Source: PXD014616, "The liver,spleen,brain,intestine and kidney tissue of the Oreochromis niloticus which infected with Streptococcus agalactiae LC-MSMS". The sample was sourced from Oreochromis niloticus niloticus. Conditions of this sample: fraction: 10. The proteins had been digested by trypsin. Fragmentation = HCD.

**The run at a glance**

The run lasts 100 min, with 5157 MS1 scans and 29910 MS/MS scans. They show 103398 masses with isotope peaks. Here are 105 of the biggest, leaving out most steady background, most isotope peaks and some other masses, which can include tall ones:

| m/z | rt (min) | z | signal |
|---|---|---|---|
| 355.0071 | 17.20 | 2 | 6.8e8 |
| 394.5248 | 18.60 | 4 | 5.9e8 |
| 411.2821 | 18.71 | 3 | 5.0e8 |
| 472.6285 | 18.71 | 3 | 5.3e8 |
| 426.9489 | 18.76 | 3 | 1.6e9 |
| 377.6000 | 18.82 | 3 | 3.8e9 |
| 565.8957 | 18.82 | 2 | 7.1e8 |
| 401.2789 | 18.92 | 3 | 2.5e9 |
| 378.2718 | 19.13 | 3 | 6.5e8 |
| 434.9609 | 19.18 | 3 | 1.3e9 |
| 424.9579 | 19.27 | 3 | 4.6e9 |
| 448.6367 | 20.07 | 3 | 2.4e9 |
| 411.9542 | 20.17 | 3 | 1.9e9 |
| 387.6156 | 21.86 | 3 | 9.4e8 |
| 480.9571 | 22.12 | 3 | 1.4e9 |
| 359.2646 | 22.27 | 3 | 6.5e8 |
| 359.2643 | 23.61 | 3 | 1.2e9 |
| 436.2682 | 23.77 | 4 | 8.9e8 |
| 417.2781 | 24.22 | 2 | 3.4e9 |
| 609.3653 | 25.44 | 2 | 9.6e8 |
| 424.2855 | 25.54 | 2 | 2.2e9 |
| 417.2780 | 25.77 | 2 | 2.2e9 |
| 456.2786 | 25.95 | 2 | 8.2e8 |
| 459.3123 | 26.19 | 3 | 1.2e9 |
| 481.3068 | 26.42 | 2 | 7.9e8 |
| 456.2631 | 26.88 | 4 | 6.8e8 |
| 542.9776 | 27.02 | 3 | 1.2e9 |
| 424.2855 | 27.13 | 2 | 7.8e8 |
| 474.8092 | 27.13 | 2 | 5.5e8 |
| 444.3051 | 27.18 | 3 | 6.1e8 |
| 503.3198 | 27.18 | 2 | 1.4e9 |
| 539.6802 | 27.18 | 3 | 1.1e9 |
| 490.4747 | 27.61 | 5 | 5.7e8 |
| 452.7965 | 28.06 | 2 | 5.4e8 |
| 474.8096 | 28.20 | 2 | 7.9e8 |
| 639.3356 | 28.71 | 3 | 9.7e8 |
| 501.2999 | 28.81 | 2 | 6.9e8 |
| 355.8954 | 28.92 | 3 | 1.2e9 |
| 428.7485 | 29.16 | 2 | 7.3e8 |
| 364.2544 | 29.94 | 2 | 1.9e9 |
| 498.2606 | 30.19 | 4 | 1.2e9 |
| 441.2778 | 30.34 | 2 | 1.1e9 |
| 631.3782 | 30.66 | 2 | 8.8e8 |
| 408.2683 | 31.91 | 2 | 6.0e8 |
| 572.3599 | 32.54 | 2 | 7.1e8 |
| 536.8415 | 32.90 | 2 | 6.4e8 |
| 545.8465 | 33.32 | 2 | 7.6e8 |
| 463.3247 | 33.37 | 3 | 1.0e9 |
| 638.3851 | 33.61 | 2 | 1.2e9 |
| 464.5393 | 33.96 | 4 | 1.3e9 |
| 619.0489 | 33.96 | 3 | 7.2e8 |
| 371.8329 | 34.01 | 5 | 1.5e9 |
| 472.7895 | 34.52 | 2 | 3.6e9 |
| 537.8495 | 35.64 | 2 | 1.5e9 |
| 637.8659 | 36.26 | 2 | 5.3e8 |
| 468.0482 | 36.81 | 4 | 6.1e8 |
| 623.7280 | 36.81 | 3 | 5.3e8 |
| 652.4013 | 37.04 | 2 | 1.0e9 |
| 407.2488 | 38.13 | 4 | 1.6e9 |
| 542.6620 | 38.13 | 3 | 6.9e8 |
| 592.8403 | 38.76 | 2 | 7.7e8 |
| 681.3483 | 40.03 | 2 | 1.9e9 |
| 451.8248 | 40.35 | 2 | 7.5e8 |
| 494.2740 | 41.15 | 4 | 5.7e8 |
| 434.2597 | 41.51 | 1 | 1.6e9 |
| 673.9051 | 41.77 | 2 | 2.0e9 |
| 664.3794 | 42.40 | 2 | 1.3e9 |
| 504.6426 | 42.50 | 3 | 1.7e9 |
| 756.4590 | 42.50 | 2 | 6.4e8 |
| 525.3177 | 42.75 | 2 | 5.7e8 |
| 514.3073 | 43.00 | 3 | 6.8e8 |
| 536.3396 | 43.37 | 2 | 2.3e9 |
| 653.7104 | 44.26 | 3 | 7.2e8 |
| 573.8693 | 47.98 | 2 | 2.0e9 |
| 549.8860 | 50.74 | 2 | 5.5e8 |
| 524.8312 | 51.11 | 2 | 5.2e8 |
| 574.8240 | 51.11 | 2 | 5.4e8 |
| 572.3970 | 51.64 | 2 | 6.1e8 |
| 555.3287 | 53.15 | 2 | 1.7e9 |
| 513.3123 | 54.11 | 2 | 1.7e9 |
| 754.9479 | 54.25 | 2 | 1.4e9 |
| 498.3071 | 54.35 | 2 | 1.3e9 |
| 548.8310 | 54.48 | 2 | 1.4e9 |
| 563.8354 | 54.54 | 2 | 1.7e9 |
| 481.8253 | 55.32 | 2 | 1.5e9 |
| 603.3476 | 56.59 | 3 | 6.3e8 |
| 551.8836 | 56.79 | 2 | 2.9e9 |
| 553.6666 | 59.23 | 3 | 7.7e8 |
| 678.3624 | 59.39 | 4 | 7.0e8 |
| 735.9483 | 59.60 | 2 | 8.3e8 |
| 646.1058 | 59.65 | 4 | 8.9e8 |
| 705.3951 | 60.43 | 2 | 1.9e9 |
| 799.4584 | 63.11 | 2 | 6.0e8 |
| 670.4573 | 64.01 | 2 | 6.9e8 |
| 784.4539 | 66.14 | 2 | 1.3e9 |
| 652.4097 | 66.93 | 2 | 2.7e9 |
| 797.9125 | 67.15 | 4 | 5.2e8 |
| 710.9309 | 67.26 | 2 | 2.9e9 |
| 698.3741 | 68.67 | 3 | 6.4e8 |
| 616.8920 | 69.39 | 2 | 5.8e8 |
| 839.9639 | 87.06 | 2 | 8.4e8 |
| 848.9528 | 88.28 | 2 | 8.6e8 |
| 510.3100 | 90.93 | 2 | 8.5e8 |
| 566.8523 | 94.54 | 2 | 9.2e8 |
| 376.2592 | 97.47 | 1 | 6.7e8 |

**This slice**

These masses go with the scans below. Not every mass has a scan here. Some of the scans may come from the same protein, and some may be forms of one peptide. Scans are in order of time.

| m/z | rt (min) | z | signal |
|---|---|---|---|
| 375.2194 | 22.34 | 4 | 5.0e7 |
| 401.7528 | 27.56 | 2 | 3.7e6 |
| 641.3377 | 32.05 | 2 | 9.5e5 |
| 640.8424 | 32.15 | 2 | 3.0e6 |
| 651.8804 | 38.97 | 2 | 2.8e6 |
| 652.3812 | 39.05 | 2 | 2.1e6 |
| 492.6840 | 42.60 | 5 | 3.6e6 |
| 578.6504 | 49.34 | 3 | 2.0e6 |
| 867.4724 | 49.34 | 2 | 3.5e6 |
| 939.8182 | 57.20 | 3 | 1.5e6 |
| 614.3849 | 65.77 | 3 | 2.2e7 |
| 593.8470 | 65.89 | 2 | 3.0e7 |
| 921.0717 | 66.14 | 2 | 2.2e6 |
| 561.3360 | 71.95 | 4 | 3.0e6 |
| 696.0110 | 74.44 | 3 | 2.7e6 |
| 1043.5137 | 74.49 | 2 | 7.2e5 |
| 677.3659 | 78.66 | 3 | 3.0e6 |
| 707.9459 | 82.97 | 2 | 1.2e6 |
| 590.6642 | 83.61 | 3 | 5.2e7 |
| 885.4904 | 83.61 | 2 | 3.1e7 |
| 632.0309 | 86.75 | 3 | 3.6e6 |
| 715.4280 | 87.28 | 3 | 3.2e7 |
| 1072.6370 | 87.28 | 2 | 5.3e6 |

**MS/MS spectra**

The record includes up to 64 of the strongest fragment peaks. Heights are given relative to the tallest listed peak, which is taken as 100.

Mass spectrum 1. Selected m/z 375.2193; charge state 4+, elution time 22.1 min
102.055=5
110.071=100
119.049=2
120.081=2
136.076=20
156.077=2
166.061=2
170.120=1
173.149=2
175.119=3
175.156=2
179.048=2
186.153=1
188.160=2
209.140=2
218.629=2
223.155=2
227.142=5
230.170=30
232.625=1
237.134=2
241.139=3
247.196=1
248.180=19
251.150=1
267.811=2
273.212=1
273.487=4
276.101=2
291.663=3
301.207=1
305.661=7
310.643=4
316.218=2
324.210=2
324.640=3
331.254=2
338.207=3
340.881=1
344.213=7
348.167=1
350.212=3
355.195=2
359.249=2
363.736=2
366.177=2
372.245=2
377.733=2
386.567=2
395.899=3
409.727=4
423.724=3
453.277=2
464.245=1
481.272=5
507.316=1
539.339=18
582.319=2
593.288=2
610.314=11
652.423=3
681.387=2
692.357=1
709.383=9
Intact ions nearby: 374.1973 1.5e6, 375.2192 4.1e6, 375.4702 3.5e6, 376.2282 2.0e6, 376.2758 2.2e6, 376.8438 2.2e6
Peptide: (tmt)-NHEVHIYK(tmt)
Posterior probability: 99%
From: Actin-related protein 2/3 complex subunit (ARPC1B, A0A669F397)
Assignments: 102.055 = imm. E, 110.071 = imm. H, 136.076 = imm. Y, 209.140 = int VH-CO, 223.155 = int HI-CO, 230.170 = intact tag, 232.625 = b2-NH3 2+, 237.134 = int VH, 241.139 = b2 2+, 251.150 = int HI, 305.661 = b3 2+, 316.218 = a1, 344.213 = b1, 348.167 = int HEV-H2O, 355.195 = b4 2+, 359.249 = y1-NH3, 366.177 = int HEV, 423.724 = b5 2+, 453.277 = a2, 464.245 = b2-NH3, 481.272 = b2, 539.339 = y2, 582.319 = a3, 593.288 = b3-NH3, 610.314 = b3, 652.423 = y3, 681.387 = a4, 692.357 = b4-NH3, 709.383 = b4

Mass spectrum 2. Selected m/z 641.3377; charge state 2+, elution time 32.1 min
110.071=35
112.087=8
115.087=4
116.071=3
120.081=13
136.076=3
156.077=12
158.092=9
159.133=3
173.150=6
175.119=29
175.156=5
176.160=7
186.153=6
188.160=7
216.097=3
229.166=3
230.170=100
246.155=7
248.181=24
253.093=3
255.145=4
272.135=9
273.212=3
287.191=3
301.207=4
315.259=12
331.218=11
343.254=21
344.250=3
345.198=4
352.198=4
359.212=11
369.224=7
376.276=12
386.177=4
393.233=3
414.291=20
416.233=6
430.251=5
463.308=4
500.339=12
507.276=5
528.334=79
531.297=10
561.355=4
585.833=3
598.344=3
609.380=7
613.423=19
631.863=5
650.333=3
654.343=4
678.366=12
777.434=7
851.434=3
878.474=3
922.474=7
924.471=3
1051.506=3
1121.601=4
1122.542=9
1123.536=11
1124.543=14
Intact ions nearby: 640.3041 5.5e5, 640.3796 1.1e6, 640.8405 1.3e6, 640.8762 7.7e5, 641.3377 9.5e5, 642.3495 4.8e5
Peptide: (tmt)-EATFVTNNR via the M+1 peak
Posterior probability: 90%
From: Cadherin-1 (cdh1, A0A669DM41)
Assignments: 112.087 = imm. R-NH3, 120.081 = imm. F, 158.092 = y1-NH3, 175.119 = y1, 230.170 = intact tag, 272.135 = y2-NH3, 331.218 = a1, 359.212 = b1, 386.177 = y3-NH3, 430.251 = b2, 531.297 = b3, 678.366 = b4, 777.434 = b5, 851.434 = y7, 878.474 = b6, 922.474 = y8

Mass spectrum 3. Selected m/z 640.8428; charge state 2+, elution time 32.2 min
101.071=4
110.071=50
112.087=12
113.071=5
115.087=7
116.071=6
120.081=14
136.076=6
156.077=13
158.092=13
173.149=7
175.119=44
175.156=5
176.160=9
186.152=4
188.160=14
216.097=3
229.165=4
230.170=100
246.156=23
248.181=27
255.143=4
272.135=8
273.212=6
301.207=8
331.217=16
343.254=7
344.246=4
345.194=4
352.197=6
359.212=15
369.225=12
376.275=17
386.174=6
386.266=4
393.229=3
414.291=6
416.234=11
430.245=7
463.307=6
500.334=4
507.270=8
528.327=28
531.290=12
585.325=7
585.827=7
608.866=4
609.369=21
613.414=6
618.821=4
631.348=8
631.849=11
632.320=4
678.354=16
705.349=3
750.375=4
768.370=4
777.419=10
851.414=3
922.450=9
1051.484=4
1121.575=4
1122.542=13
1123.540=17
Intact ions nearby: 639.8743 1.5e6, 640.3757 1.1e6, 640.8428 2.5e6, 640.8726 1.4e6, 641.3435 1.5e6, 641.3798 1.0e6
Peptide: (tmt)-EATFVTNNR
Posterior probability: 55%
From: Cadherin-1 (cdh1, A0A669DM41), if the peptide is right
Assignments: 112.087 = imm. R-NH3, 120.081 = imm. F, 158.092 = y1-NH3, 175.119 = y1, 272.135 = y2-NH3, 331.217 = a1, 359.212 = b1, 386.174 = y3-NH3, 430.245 = b2, 531.290 = b3, 631.849 = precursor-H2O 2+, 632.320 = precursor-NH3 2+, 678.354 = b4, 750.375 = y6, 777.419 = b5, 851.414 = y7, 922.450 = y8

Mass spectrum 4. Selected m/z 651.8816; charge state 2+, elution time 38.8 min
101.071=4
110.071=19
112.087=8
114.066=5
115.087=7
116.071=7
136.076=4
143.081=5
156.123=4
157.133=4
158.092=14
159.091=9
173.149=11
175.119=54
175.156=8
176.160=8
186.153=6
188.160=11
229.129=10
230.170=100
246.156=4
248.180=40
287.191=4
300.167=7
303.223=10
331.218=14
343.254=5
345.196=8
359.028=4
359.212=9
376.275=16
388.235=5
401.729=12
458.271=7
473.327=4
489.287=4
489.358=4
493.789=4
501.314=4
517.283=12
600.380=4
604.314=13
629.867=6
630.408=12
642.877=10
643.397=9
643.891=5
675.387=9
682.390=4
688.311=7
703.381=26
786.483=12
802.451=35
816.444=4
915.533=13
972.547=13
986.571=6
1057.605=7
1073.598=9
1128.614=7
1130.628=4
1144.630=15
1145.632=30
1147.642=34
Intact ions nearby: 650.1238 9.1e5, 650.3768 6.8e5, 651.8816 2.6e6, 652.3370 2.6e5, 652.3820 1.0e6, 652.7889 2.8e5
Peptide: (tmt)-TGESVVIAAAR
Posterior probability: 99%
From: Nicastrin (NCSTN, A0A669DGX2)
Assignments: 112.087 = imm. R-NH3, 158.092 = y1-NH3, 175.119 = y1, 229.129 = y2-NH3, 230.170 = intact tag, 246.156 = y2, 300.167 = y3-NH3, 303.223 = a1, 331.218 = b1, 388.235 = b2, 489.287 = a3, 501.314 = y5, 517.283 = b3, 600.380 = y6, 604.314 = b4, 642.877 = precursor-H2O 2+, 675.387 = a5, 703.381 = b5, 786.483 = y8, 802.451 = b6, 915.533 = b7, 972.547 = y10, 986.571 = b8, 1057.605 = b9

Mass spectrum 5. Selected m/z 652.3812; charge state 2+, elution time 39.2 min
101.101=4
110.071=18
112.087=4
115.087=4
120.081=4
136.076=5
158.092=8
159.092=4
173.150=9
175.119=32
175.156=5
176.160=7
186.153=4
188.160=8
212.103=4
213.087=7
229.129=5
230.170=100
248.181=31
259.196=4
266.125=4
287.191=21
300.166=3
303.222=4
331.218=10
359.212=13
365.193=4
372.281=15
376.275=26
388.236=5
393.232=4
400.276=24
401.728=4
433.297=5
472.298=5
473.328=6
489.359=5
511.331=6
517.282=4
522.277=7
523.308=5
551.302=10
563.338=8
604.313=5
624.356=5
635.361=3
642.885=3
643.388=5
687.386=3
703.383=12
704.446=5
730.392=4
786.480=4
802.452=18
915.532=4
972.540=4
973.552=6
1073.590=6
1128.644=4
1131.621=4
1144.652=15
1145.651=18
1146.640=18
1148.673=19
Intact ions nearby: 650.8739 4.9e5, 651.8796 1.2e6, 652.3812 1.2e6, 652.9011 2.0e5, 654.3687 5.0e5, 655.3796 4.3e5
Peptide: (tmt)-TGESVVIAAAR via the M+1 peak
Posterior probability: 99%
From: Nicastrin (NCSTN, A0A669DGX2)
Assignments: 112.087 = imm. R-NH3, 158.092 = y1-NH3, 175.119 = y1, 229.129 = y2-NH3, 230.170 = intact tag, 300.166 = y3-NH3, 303.222 = a1, 331.218 = b1, 388.236 = b2, 517.282 = b3, 604.313 = b4, 642.885 = precursor-H2O 2+, 643.388 = precursor-H2O 2+ M+1, 703.383 = b5, 786.480 = y8, 802.452 = b6, 915.532 = b7, 972.540 = y10, 973.552 = y10 M+1, 1128.644 = b10

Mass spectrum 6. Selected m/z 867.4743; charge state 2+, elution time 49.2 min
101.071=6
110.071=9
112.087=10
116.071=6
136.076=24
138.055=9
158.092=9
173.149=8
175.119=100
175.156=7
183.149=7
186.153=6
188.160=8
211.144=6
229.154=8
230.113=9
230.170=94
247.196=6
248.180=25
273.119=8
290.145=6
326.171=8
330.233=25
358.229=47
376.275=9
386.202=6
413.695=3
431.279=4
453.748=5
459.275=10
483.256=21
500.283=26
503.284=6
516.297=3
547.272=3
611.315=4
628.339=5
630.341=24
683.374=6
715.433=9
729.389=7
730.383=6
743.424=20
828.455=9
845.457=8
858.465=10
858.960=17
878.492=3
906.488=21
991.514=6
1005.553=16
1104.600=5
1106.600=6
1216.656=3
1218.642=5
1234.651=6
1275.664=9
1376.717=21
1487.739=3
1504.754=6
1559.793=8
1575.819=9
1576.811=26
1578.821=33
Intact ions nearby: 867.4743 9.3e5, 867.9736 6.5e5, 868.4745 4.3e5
Peptide: (tmt)-QTGNLYVTQPLDR
Posterior probability: 99%
From: Cadherin-1 (cdh1, A0A669DM41)
Assignments: 101.071 = imm. Q, 112.087 = imm. R-NH3, 136.076 = imm. Y, 158.092 = y1-NH3, 175.119 = y1, 183.149 = int PL-CO, 211.144 = int PL, 230.113 = int TQ, 230.170 = intact tag, 273.119 = y2-NH3, 290.145 = y2, 326.171 = int PLD, 330.233 = a1, 358.229 = b1, 386.202 = y3-NH3, 431.279 = a2, 459.275 = b2, 483.256 = y4-NH3, 500.283 = y4, 516.297 = b3, 611.315 = y5-NH3, 628.339 = y5, 630.341 = b4, 715.433 = a5, 729.389 = y6, 743.424 = b5, 828.455 = y7, 858.465 = precursor-H2O 2+, 858.960 = precursor-NH3 2+, 878.492 = a6, 906.488 = b6, 991.514 = y8, 1005.553 = b7, 1104.600 = y9, 1106.600 = b8, 1216.656 = b9-H2O, 1218.642 = y10, 1234.651 = b9, 1275.664 = y11, 1376.717 = y12

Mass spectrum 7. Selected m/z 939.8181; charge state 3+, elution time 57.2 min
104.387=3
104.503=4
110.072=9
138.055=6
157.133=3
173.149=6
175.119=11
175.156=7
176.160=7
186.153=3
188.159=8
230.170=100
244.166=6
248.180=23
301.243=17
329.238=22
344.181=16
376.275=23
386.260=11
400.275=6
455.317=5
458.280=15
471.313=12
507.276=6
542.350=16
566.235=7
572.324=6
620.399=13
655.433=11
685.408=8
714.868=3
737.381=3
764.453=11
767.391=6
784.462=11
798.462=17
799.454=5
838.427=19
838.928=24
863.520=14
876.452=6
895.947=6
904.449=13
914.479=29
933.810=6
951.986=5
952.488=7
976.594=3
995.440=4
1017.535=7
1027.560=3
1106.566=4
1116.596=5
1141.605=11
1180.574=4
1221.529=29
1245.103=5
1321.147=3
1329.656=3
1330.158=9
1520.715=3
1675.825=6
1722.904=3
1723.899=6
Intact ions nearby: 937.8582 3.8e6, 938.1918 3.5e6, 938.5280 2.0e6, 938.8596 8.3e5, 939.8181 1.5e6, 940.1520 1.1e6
Peptide: (tmt)-VEGGLNDLNPK(tmt)PENMAISC(cam)GSR via the M+1 peak
Posterior probability: 98%
From: Dolichyl-phosphate beta-glucosyltransferase (ALG5, A0A669F1N6)
Assignments: 175.119 = y1, 230.170 = intact tag, 301.243 = a1, 329.238 = b1, 458.280 = b2, 566.235 = y5, 572.324 = b4, 685.408 = b5, 798.462 = b11 2+, 799.454 = b6, 838.427 = y13 2+, 838.928 = y13 2+ M+1, 914.479 = b7, 933.810 = precursor-NH3 3+, 951.986 = y15 2+, 952.488 = y15 2+ M+1, 995.440 = y9, 1027.560 = b8, 1141.605 = b9, 1221.529 = y11

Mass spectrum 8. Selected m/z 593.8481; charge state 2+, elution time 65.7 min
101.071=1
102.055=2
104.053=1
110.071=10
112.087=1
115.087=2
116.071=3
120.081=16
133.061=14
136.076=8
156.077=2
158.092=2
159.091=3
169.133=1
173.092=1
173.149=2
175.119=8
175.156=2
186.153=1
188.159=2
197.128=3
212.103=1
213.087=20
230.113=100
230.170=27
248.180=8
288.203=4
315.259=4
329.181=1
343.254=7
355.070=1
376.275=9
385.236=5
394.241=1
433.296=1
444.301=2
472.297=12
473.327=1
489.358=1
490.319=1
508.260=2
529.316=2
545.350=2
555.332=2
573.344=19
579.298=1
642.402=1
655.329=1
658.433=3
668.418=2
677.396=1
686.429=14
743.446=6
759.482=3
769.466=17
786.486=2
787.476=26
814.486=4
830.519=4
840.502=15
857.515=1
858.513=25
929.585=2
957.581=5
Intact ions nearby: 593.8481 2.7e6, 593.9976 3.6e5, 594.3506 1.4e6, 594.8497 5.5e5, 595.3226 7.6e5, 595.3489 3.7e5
Peptide: (tmt)-LETLTAVPN
Posterior probability: 99%
From: Potassium channel tetramerisation domain containing 12.2 (LOC100696715, A0A669C0Z0)
Assignments: 102.055 = imm. E, 133.061 = y1, 169.133 = int VP-CO, 173.092 = int TA, 197.128 = int VP, 212.103 = y2-H2O, 213.087 = y2-NH3, 230.113 = y2, 230.170 = intact tag, 315.259 = a1, 329.181 = y3, 343.254 = b1, 444.301 = a2, 472.297 = b2, 545.350 = a3, 555.332 = b3-H2O, 573.344 = b3, 658.433 = a4, 668.418 = b4-H2O, 686.429 = b4, 759.482 = a5, 769.466 = b5-H2O, 787.476 = b5, 830.519 = a6, 840.502 = b6-H2O, 858.513 = b6, 929.585 = a7, 957.581 = b7

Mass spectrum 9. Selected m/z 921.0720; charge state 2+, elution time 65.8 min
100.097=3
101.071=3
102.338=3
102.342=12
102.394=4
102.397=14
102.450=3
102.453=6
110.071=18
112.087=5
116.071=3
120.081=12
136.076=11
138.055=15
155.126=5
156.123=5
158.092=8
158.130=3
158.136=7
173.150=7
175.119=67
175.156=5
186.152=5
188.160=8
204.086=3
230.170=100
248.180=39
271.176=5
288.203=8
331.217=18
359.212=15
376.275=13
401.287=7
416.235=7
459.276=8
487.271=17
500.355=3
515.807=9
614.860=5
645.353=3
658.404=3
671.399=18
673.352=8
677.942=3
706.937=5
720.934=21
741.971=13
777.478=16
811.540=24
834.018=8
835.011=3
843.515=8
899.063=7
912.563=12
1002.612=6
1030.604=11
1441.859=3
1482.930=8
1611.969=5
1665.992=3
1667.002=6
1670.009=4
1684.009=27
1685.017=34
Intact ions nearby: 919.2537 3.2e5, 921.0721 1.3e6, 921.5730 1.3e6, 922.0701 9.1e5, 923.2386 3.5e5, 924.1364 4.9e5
Peptide: (tmt)-EGAWK(tmt)PTLVILR
Posterior probability: 99%
From: Actin-related protein 2/3 complex subunit (ARPC1B, A0A669F397)
Assignments: 112.087 = imm. R-NH3, 158.092 = y1-NH3, 175.119 = y1, 230.170 = intact tag, 271.176 = y2-NH3, 288.203 = y2, 331.217 = a1, 359.212 = b1, 401.287 = y3, 416.235 = b2, 459.276 = a3, 487.271 = b3, 500.355 = y4, 614.860 = b7 2+, 645.353 = a4, 671.399 = b8 2+, 673.352 = b4, 677.942 = y9 2+, 720.934 = b9 2+, 741.971 = y11 2+, 777.478 = b10 2+, 811.540 = y7, 834.018 = b11 2+, 912.563 = precursor-NH3 2+, 1002.612 = a5, 1030.604 = b5, 1482.930 = y11

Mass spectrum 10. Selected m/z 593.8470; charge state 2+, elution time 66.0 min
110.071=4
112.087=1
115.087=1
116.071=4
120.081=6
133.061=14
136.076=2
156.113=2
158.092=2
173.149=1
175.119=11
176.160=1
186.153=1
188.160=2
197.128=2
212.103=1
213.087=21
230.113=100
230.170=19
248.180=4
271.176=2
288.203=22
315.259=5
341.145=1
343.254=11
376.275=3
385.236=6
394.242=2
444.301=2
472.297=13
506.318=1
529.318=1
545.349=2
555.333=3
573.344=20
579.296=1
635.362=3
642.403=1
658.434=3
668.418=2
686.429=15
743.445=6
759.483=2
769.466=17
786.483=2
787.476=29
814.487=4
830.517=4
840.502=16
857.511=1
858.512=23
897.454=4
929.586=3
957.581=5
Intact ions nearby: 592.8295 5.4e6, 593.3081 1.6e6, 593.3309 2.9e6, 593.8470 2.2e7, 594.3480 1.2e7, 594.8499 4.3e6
Same precursor as scan 8 and at about the same time. The peaks in common include that scan's b2, b3, b4, b5, b6, b7, y1 and y2.
Peptide: (tmt)-LETLTAVPN
Posterior probability: 99%
From: Potassium channel tetramerisation domain containing 12.2 (LOC100696715, A0A669C0Z0)
Assignments: 133.061 = y1, 197.128 = int VP, 212.103 = y2-H2O, 213.087 = y2-NH3, 230.113 = y2, 230.170 = intact tag, 315.259 = a1, 343.254 = b1, 444.301 = a2, 472.297 = b2, 545.349 = a3, 555.333 = b3-H2O, 573.344 = b3, 658.434 = a4, 668.418 = b4-H2O, 686.429 = b4, 759.483 = a5, 769.466 = b5-H2O, 787.476 = b5, 830.517 = a6, 840.502 = b6-H2O, 858.512 = b6, 929.586 = a7, 957.581 = b7

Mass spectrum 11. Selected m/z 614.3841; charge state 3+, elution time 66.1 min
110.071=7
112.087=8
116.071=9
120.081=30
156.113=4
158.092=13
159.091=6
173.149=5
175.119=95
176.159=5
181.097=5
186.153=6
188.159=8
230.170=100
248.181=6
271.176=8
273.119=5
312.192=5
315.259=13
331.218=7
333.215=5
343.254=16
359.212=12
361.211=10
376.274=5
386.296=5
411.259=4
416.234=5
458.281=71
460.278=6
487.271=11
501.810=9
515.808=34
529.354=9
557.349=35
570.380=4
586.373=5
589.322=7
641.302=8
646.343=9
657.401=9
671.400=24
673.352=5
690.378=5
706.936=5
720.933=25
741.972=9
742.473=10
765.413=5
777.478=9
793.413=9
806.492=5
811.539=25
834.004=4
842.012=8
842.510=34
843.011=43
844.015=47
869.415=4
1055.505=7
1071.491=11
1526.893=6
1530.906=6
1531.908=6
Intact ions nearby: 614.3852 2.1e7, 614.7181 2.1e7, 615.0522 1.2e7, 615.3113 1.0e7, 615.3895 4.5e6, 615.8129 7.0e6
Same neutral mass as scan 9, in a different charge state and at about the same time. Recurring here: scan 9's b3, b4, b8 2+, b9 2+, b10 2+, y1, y7 and y11 2+.
Peptide: (tmt)-EGAWK(tmt)PTLVILR
Posterior probability: 99%
From: Actin-related protein 2/3 complex subunit (ARPC1B, A0A669F397)
Assignments: 112.087 = imm. R-NH3, 158.092 = y1-NH3, 159.091 = imm. W, 175.119 = y1, 230.170 = intact tag, 271.176 = y2-NH3, 312.192 = int PTL, 331.218 = a1, 359.212 = b1, 411.259 = int PTLV, 416.234 = b2, 487.271 = b3, 515.808 = b5 2+, 671.400 = b8 2+, 673.352 = b4, 720.933 = b9 2+, 741.972 = y11 2+, 742.473 = y11 2+ M+1, 777.478 = b10 2+, 811.539 = y7
Apparently also in the isolation window: (tmt)-MVEGFFDR [z=2] - 460.278 = b2, 589.322 = b3, 641.302 = y5, 646.343 = b4, 793.413 = b5, 869.415 = y7, 1055.505 = b7

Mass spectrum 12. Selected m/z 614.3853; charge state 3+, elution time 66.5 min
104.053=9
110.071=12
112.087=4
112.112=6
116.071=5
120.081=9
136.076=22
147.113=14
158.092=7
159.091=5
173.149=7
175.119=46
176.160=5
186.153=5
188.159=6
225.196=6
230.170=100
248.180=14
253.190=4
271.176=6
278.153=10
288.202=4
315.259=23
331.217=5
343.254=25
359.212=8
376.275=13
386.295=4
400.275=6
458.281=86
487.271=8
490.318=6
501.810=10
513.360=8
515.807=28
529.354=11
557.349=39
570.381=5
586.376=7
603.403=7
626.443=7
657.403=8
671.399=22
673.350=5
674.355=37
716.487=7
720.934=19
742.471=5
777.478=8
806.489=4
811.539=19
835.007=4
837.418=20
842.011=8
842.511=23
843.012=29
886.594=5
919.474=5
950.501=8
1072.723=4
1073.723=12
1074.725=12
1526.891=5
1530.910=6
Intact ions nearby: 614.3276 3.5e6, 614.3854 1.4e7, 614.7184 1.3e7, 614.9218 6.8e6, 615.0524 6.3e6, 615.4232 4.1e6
Same precursor as scan 11 and at about the same time. Shared peaks include scan 11's b3, b4, b5 2+, b8 2+, b9 2+, b10 2+, y1 and y7.
Peptide: (tmt)-EGAWK(tmt)PTLVILR
Posterior probability: 99%
From: Actin-related protein 2/3 complex subunit (ARPC1B, A0A669F397)
Assignments: 112.087 = imm. R-NH3, 158.092 = y1-NH3, 159.091 = imm. W, 175.119 = y1, 230.170 = intact tag, 271.176 = y2-NH3, 288.202 = y2, 331.217 = a1, 359.212 = b1, 487.271 = b3, 515.807 = b5 2+, 671.399 = b8 2+, 673.350 = b4, 720.934 = b9 2+, 777.478 = b10 2+, 811.539 = y7

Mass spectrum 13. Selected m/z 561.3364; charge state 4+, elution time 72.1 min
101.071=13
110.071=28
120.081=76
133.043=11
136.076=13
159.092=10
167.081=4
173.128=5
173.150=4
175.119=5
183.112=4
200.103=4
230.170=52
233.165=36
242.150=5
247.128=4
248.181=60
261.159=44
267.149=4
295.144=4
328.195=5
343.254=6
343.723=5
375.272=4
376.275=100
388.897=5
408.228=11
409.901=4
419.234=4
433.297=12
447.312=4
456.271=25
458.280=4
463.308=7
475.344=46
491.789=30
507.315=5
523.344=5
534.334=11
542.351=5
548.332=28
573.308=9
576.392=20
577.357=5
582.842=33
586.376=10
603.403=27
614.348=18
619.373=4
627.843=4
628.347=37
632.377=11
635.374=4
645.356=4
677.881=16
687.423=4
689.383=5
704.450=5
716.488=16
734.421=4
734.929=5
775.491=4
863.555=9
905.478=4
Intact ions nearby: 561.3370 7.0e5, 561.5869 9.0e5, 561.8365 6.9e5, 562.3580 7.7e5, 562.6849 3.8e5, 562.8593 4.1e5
Peptide: unidentified

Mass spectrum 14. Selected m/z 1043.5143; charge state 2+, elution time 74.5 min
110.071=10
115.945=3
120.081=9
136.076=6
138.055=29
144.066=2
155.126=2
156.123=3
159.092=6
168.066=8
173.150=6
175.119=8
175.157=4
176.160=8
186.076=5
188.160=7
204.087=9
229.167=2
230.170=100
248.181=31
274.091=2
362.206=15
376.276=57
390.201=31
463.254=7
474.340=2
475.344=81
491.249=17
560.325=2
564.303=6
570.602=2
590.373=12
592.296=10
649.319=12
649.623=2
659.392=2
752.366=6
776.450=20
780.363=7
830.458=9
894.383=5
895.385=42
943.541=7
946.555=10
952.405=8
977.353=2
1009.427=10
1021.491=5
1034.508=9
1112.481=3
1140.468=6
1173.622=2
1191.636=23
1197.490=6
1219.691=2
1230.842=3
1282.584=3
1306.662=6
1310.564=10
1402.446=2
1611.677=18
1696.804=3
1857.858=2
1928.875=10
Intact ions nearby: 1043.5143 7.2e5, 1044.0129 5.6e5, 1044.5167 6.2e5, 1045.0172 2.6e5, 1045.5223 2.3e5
Peptide: (tmt)-C(cam)TTGMDGGMGIWDVK(tmt)
Posterior probability: 99%
From: Actin-related protein 2/3 complex subunit (ARPC1B, A0A669F397)
Assignments: 159.092 = imm. W, 230.170 = intact tag, 362.206 = a1, 376.276 = y1, 390.201 = b1, 463.254 = a2, 475.344 = y2, 491.249 = b2, 564.303 = a3, 590.373 = y3, 592.296 = b3, 649.319 = b4, 752.366 = a5, 776.450 = y4, 780.363 = b5, 895.385 = b6, 946.555 = y6, 952.405 = b7, 1009.427 = b8, 1034.508 = precursor-H2O 2+, 1140.468 = b9, 1173.622 = y9-H2O, 1191.636 = y9, 1197.490 = b10, 1282.584 = a11, 1306.662 = y10, 1310.564 = b11, 1611.677 = b13

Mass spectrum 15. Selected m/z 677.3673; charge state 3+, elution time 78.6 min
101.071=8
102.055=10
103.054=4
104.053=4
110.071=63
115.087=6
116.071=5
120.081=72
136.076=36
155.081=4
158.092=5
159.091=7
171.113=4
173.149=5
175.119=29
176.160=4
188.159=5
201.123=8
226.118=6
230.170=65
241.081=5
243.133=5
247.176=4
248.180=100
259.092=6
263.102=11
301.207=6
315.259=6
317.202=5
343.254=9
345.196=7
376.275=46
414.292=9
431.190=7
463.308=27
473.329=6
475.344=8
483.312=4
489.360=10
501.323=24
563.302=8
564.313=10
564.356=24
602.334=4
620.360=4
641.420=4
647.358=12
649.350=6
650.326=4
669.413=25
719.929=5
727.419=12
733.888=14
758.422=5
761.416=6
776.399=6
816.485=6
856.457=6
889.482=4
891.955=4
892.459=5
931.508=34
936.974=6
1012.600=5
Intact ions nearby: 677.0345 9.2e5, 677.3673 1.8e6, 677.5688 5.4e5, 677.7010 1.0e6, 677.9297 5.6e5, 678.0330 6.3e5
Peptide: (tmt)-ALSPAFDLEEYTSK(tmt) via the M+1 peak
Posterior probability: 99%
From: Nicastrin (NCSTN, A0A669DGX2)
Assignments: 102.055 = imm. E, 120.081 = imm. F, 136.076 = imm. Y, 230.170 = intact tag, 301.207 = b1, 376.275 = y1, 414.292 = b2, 431.190 = int PAFD, 463.308 = y2, 473.329 = a3, 483.312 = b3-H2O, 501.323 = b3, 564.356 = y3, 641.420 = a5, 669.413 = b5, 727.419 = y4, 816.485 = b6, 856.457 = y5, 931.508 = b7

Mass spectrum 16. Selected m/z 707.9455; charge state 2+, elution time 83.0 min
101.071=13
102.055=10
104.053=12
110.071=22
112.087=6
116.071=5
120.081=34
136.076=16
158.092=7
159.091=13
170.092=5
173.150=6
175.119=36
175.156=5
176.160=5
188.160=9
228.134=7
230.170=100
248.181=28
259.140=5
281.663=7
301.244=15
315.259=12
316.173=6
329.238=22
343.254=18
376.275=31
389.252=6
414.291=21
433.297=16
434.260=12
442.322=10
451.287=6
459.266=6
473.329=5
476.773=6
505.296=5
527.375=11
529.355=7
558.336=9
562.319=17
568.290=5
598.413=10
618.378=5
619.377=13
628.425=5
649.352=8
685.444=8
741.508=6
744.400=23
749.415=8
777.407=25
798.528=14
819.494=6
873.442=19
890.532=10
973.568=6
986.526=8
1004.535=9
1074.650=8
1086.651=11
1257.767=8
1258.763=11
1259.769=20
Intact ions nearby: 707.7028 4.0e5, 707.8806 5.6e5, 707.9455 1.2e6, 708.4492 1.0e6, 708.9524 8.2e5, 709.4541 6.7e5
Peptide: (tmt)-VLSVLGVELTR
Posterior probability: 99%
From: Cholesteryl ester transfer protein (CETP, A0A669E7A5)
Assignments: 102.055 = imm. E, 112.087 = imm. R-NH3, 158.092 = y1-NH3, 175.119 = y1, 230.170 = intact tag, 259.140 = y2-NH3, 301.244 = a1, 329.238 = b1, 389.252 = y3, 442.322 = b2, 529.355 = b3, 628.425 = b4, 741.508 = b5, 798.528 = b6, 973.568 = y9, 1086.651 = y10

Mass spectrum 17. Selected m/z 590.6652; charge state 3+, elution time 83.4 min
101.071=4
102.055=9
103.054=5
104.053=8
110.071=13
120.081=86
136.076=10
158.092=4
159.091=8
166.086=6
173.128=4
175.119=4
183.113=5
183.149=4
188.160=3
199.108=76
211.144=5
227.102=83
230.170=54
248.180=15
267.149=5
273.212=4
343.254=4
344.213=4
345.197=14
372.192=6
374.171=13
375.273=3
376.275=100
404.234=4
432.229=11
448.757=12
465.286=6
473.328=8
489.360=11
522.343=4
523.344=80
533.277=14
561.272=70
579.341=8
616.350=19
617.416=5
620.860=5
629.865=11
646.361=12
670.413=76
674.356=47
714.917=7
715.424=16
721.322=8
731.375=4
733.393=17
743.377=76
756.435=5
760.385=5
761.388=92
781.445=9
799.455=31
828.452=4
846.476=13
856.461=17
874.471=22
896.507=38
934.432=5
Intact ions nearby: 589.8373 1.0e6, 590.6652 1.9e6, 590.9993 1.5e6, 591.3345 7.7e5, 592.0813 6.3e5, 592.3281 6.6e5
Peptide: (tmt)-DSELSLPEFFK(tmt)
Posterior probability: 99%
From: Potassium channel tetramerisation domain containing 12.2 (LOC100696715, A0A669C0Z0)
Assignments: 102.055 = imm. E, 120.081 = imm. F, 183.149 = int LP-CO, 199.108 = int PE-CO, 211.144 = int LP, 227.102 = int PE, 230.170 = intact tag, 345.197 = b1, 374.171 = int PEF, 376.275 = y1, 404.234 = a2, 432.229 = b2, 448.757 = y5 2+, 523.344 = y2, 533.277 = a3, 561.272 = b3, 646.361 = a4, 670.413 = y3, 674.356 = b4, 733.393 = a5, 743.377 = b5-H2O, 761.388 = b5, 781.445 = y4-H2O, 799.455 = y4, 846.476 = a6, 856.461 = b6-H2O, 874.471 = b6, 896.507 = y5

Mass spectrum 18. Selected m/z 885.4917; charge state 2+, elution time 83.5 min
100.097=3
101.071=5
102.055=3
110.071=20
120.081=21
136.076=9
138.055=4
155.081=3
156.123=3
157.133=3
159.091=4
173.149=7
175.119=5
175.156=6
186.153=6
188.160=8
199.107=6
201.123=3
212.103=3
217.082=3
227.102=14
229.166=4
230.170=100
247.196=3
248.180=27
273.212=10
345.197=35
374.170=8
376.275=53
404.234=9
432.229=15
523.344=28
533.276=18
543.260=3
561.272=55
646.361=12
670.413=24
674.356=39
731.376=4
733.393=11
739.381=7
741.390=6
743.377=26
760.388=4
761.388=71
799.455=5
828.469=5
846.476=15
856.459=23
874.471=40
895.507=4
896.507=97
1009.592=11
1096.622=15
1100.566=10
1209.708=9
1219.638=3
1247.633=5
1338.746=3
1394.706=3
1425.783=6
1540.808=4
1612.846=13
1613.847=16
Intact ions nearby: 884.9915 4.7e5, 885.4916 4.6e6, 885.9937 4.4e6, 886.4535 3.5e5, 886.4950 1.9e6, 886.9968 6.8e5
Same neutral mass as scan 17, at another charge and at about the same time. Recurring here: that scan's b4, b5, b6, y1, y2, y3, y4 and y5.
Peptide: (tmt)-DSELSLPEFFK(tmt)
Posterior probability: 99%
From: Potassium channel tetramerisation domain containing 12.2 (LOC100696715, A0A669C0Z0)
Assignments: 102.055 = imm. E, 120.081 = imm. F, 199.107 = int PE-CO, 201.123 = int LS, 217.082 = int SE, 227.102 = int PE, 230.170 = intact tag, 345.197 = b1, 374.170 = int PEF, 376.275 = y1, 404.234 = a2, 432.229 = b2, 523.344 = y2, 533.276 = a3, 543.260 = b3-H2O, 561.272 = b3, 646.361 = a4, 670.413 = y3, 674.356 = b4, 733.393 = a5, 743.377 = b5-H2O, 761.388 = b5, 799.455 = y4, 846.476 = a6, 856.459 = b6-H2O, 874.471 = b6, 896.507 = y5, 1009.592 = y6, 1096.622 = y7, 1100.566 = b8, 1209.708 = y8, 1219.638 = a9, 1247.633 = b9, 1338.746 = y9, 1394.706 = b10, 1425.783 = y10

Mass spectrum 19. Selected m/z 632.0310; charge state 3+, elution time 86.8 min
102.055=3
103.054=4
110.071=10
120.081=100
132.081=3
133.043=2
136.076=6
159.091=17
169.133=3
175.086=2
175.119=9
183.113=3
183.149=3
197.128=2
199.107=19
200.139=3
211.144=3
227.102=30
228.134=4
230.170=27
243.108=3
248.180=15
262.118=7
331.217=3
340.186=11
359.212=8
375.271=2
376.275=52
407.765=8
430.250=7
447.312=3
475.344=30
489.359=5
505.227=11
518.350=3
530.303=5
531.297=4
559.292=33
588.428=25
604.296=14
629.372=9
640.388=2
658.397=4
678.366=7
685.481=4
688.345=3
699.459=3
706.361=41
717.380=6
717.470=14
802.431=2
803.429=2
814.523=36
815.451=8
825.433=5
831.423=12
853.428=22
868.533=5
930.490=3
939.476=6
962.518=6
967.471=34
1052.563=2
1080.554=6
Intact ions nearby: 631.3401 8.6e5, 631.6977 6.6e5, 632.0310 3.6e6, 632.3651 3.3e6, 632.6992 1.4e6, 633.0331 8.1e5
Peptide: (tmt)-EAEFFNLPELVK(tmt)
Posterior probability: 99%
From: a variant or close relative of Potassium channel tetramerisation domain containing 12.2 (LOC100696715, A0A669C0Z0)
Assignments: 102.055 = imm. E, 120.081 = imm. F, 183.149 = int LP-CO, 199.107 = int PE-CO, 200.139 = int NL-CO, 211.144 = int LP, 227.102 = int PE, 228.134 = int NL, 230.170 = intact tag, 262.118 = int FN, 331.217 = a1, 340.186 = int LPE, 359.212 = b1, 376.275 = y1, 407.765 = y5 2+, 430.250 = b2, 475.344 = y2, 531.297 = a3, 559.292 = b3, 588.428 = y3, 678.366 = a4, 688.345 = b4-H2O, 699.459 = y4-H2O, 706.361 = b4, 717.470 = y4, 814.523 = y5, 825.433 = a5, 853.428 = b5, 939.476 = a6, 967.471 = b6, 1052.563 = a7, 1080.554 = b7

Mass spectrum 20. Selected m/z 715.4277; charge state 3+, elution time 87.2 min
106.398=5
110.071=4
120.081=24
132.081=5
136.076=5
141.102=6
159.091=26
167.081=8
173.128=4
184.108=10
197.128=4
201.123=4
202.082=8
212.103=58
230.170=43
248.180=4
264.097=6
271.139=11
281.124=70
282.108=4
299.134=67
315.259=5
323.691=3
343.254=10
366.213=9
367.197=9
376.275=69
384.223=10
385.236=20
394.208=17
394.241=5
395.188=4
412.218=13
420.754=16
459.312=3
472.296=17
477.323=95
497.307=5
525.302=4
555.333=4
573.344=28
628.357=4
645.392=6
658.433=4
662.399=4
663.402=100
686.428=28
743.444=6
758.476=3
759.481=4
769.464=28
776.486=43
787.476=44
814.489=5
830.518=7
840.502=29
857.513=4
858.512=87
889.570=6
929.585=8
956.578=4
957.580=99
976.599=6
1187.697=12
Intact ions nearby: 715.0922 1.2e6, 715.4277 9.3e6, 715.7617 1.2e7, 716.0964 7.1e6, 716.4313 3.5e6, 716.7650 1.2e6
Compared with scan 8, the neutral mass is about 957.58 Da heavier. The peaks in common include scan 8's b1, b2, b3, b4, b5, b6 and b7. Moved by the same mass: that scan's y2 to 1187.697 (y8 here).
Peptide: (tmt)-LETLTAVPNSLLWTK(tmt)
Posterior probability: 99%
From: Potassium channel tetramerisation domain containing 12.2 (LOC100696715, A0A669C0Z0)
Assignments: 159.091 = imm. W, 173.128 = int SL-CO, 184.108 = int PN-CO, 197.128 = int VP, 201.123 = int SL, 202.082 = int NS, 212.103 = int PN, 230.170 = intact tag, 281.124 = int PNS-H2O, 299.134 = int PNS, 315.259 = a1, 323.691 = y3-NH3 2+, 343.254 = b1, 376.275 = y1, 412.218 = int PNSL, 459.312 = y2-H2O, 472.296 = b2, 477.323 = y2, 525.302 = int PNSLL, 555.333 = b3-H2O, 573.344 = b3, 645.392 = y3-H2O, 658.433 = a4, 663.402 = y3, 686.428 = b4, 758.476 = y4-H2O, 759.481 = a5, 769.464 = b5-H2O, 776.486 = y4, 787.476 = b5, 830.518 = a6, 840.502 = b6-H2O, 858.512 = b6, 889.570 = y5, 929.585 = a7, 957.580 = b7, 976.599 = y6, 1187.697 = y8

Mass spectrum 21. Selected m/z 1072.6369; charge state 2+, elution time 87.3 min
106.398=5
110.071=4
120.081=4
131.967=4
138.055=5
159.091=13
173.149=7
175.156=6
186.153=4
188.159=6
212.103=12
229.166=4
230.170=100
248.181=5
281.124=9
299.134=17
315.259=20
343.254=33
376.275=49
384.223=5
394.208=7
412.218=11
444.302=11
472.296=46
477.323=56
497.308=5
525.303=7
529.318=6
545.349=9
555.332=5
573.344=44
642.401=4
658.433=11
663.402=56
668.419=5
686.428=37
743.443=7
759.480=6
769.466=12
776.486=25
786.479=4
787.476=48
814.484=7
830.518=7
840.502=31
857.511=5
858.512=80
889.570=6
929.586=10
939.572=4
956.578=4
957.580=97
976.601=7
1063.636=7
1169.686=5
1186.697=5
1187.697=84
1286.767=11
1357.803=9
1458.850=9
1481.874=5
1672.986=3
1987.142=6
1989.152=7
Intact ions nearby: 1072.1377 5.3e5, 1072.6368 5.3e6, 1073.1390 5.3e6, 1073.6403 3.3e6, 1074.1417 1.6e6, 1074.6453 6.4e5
The same neutral mass as scan 20, in a different charge state and at about the same time. The peaks in common include that scan's b7, y1, y2, y3, y4, y5, y6 and y8.
Peptide: (tmt)-LETLTAVPNSLLWTK(tmt)
Posterior probability: 99%
From: Potassium channel tetramerisation domain containing 12.2 (LOC100696715, A0A669C0Z0)
Assignments: 159.091 = imm. W, 212.103 = int PN, 230.170 = intact tag, 281.124 = int PNS-H2O, 299.134 = int PNS, 315.259 = a1, 343.254 = b1, 376.275 = y1, 412.218 = int PNSL, 444.302 = a2, 472.296 = b2, 477.323 = y2, 525.303 = int PNSLL, 545.349 = a3, 555.332 = b3-H2O, 573.344 = b3, 658.433 = a4, 663.402 = y3, 668.419 = b4-H2O, 686.428 = b4, 759.480 = a5, 769.466 = b5-H2O, 776.486 = y4, 787.476 = b5, 830.518 = a6, 840.502 = b6-H2O, 858.512 = b6, 889.570 = y5, 929.586 = a7, 939.572 = b7-H2O, 957.580 = b7, 976.601 = y6, 1063.636 = precursor-H2O 2+, 1169.686 = y8-H2O, 1187.697 = y8, 1286.767 = y9, 1357.803 = y10, 1458.850 = y11, 1481.874 = b12, 1672.986 = y13

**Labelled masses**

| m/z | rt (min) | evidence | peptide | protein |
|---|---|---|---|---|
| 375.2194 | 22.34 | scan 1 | (tmt)-NHEVHIYK(tmt) | ARPC1B |
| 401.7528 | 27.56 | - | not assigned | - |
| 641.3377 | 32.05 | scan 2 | (tmt)-EATFVTNNR via the M+1 peak | cdh1 |
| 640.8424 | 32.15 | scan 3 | (tmt)-EATFVTNNR (uncertain) | cdh1, if the peptide is right |
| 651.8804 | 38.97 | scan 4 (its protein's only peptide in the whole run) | (tmt)-TGESVVIAAAR | NCSTN (rests on one peptide) |
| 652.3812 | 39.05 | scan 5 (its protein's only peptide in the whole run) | (tmt)-TGESVVIAAAR via the M+1 peak | NCSTN (rests on one peptide) |
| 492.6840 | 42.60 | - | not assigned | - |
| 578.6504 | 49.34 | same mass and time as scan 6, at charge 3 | (tmt)-QTGNLYVTQPLDR | cdh1 |
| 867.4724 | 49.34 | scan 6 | (tmt)-QTGNLYVTQPLDR | cdh1 |
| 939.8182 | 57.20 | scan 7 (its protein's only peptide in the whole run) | (tmt)-VEGGLNDLNPK(tmt)PENMAISC(cam)GSR via the M+1 peak | ALG5 (rests on one peptide) |
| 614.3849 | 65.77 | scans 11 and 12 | (tmt)-EGAWK(tmt)PTLVILR | ARPC1B |
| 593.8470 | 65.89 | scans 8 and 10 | (tmt)-LETLTAVPN | Potassium channel tetramerisation domain containing 12.2 (A0A669C0Z0) |
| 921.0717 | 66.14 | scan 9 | (tmt)-EGAWK(tmt)PTLVILR | ARPC1B |
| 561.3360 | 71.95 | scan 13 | not assigned | - |
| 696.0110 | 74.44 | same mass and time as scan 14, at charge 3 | (tmt)-C(cam)TTGMDGGMGIWDVK(tmt) | ARPC1B |
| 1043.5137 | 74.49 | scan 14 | (tmt)-C(cam)TTGMDGGMGIWDVK(tmt) | ARPC1B |
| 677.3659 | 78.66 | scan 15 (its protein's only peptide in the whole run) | (tmt)-ALSPAFDLEEYTSK(tmt) via the M+1 peak | NCSTN (rests on one peptide) |
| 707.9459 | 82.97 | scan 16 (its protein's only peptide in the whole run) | (tmt)-VLSVLGVELTR | CETP (rests on one peptide) |
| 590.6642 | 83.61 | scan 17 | (tmt)-DSELSLPEFFK(tmt) | Potassium channel tetramerisation domain containing 12.2 (A0A669C0Z0) |
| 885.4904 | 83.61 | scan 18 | (tmt)-DSELSLPEFFK(tmt) | Potassium channel tetramerisation domain containing 12.2 (A0A669C0Z0) |
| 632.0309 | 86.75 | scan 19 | (tmt)-EAEFFNLPELVK(tmt) | a variant or close relative of Potassium channel tetramerisation domain containing 12.2 (A0A669C0Z0) |
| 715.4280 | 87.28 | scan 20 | (tmt)-LETLTAVPNSLLWTK(tmt) | Potassium channel tetramerisation domain containing 12.2 (A0A669C0Z0) |
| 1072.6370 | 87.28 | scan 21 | (tmt)-LETLTAVPNSLLWTK(tmt) | Potassium channel tetramerisation domain containing 12.2 (A0A669C0Z0) |

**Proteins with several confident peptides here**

- Scans 1, 9, 11, 12 and 14: 3 peptides of Actin-related protein 2/3 complex subunit (ARPC1B, A0A669F397). These scans cover residues 29-36, 83-94 and 355-369 of its 383 residues.
- Scans 2 and 6: 2 peptides of Cadherin-1 (cdh1, A0A669DM41). These scans cover residues 215-227 and 548-556 of its 877 residues. Scan 3 may belong here too.
- Scans 4, 5 and 15: 2 peptides of Nicastrin (NCSTN, A0A669DGX2). These scans cover residues 243-253 and 612-625 of its 691 residues.
- Scans 8, 10, 17, 18, 19, 20 and 21: 4 peptides of Potassium channel tetramerisation domain containing 12.2 (LOC100696715, A0A669C0Z0) or of its close relatives.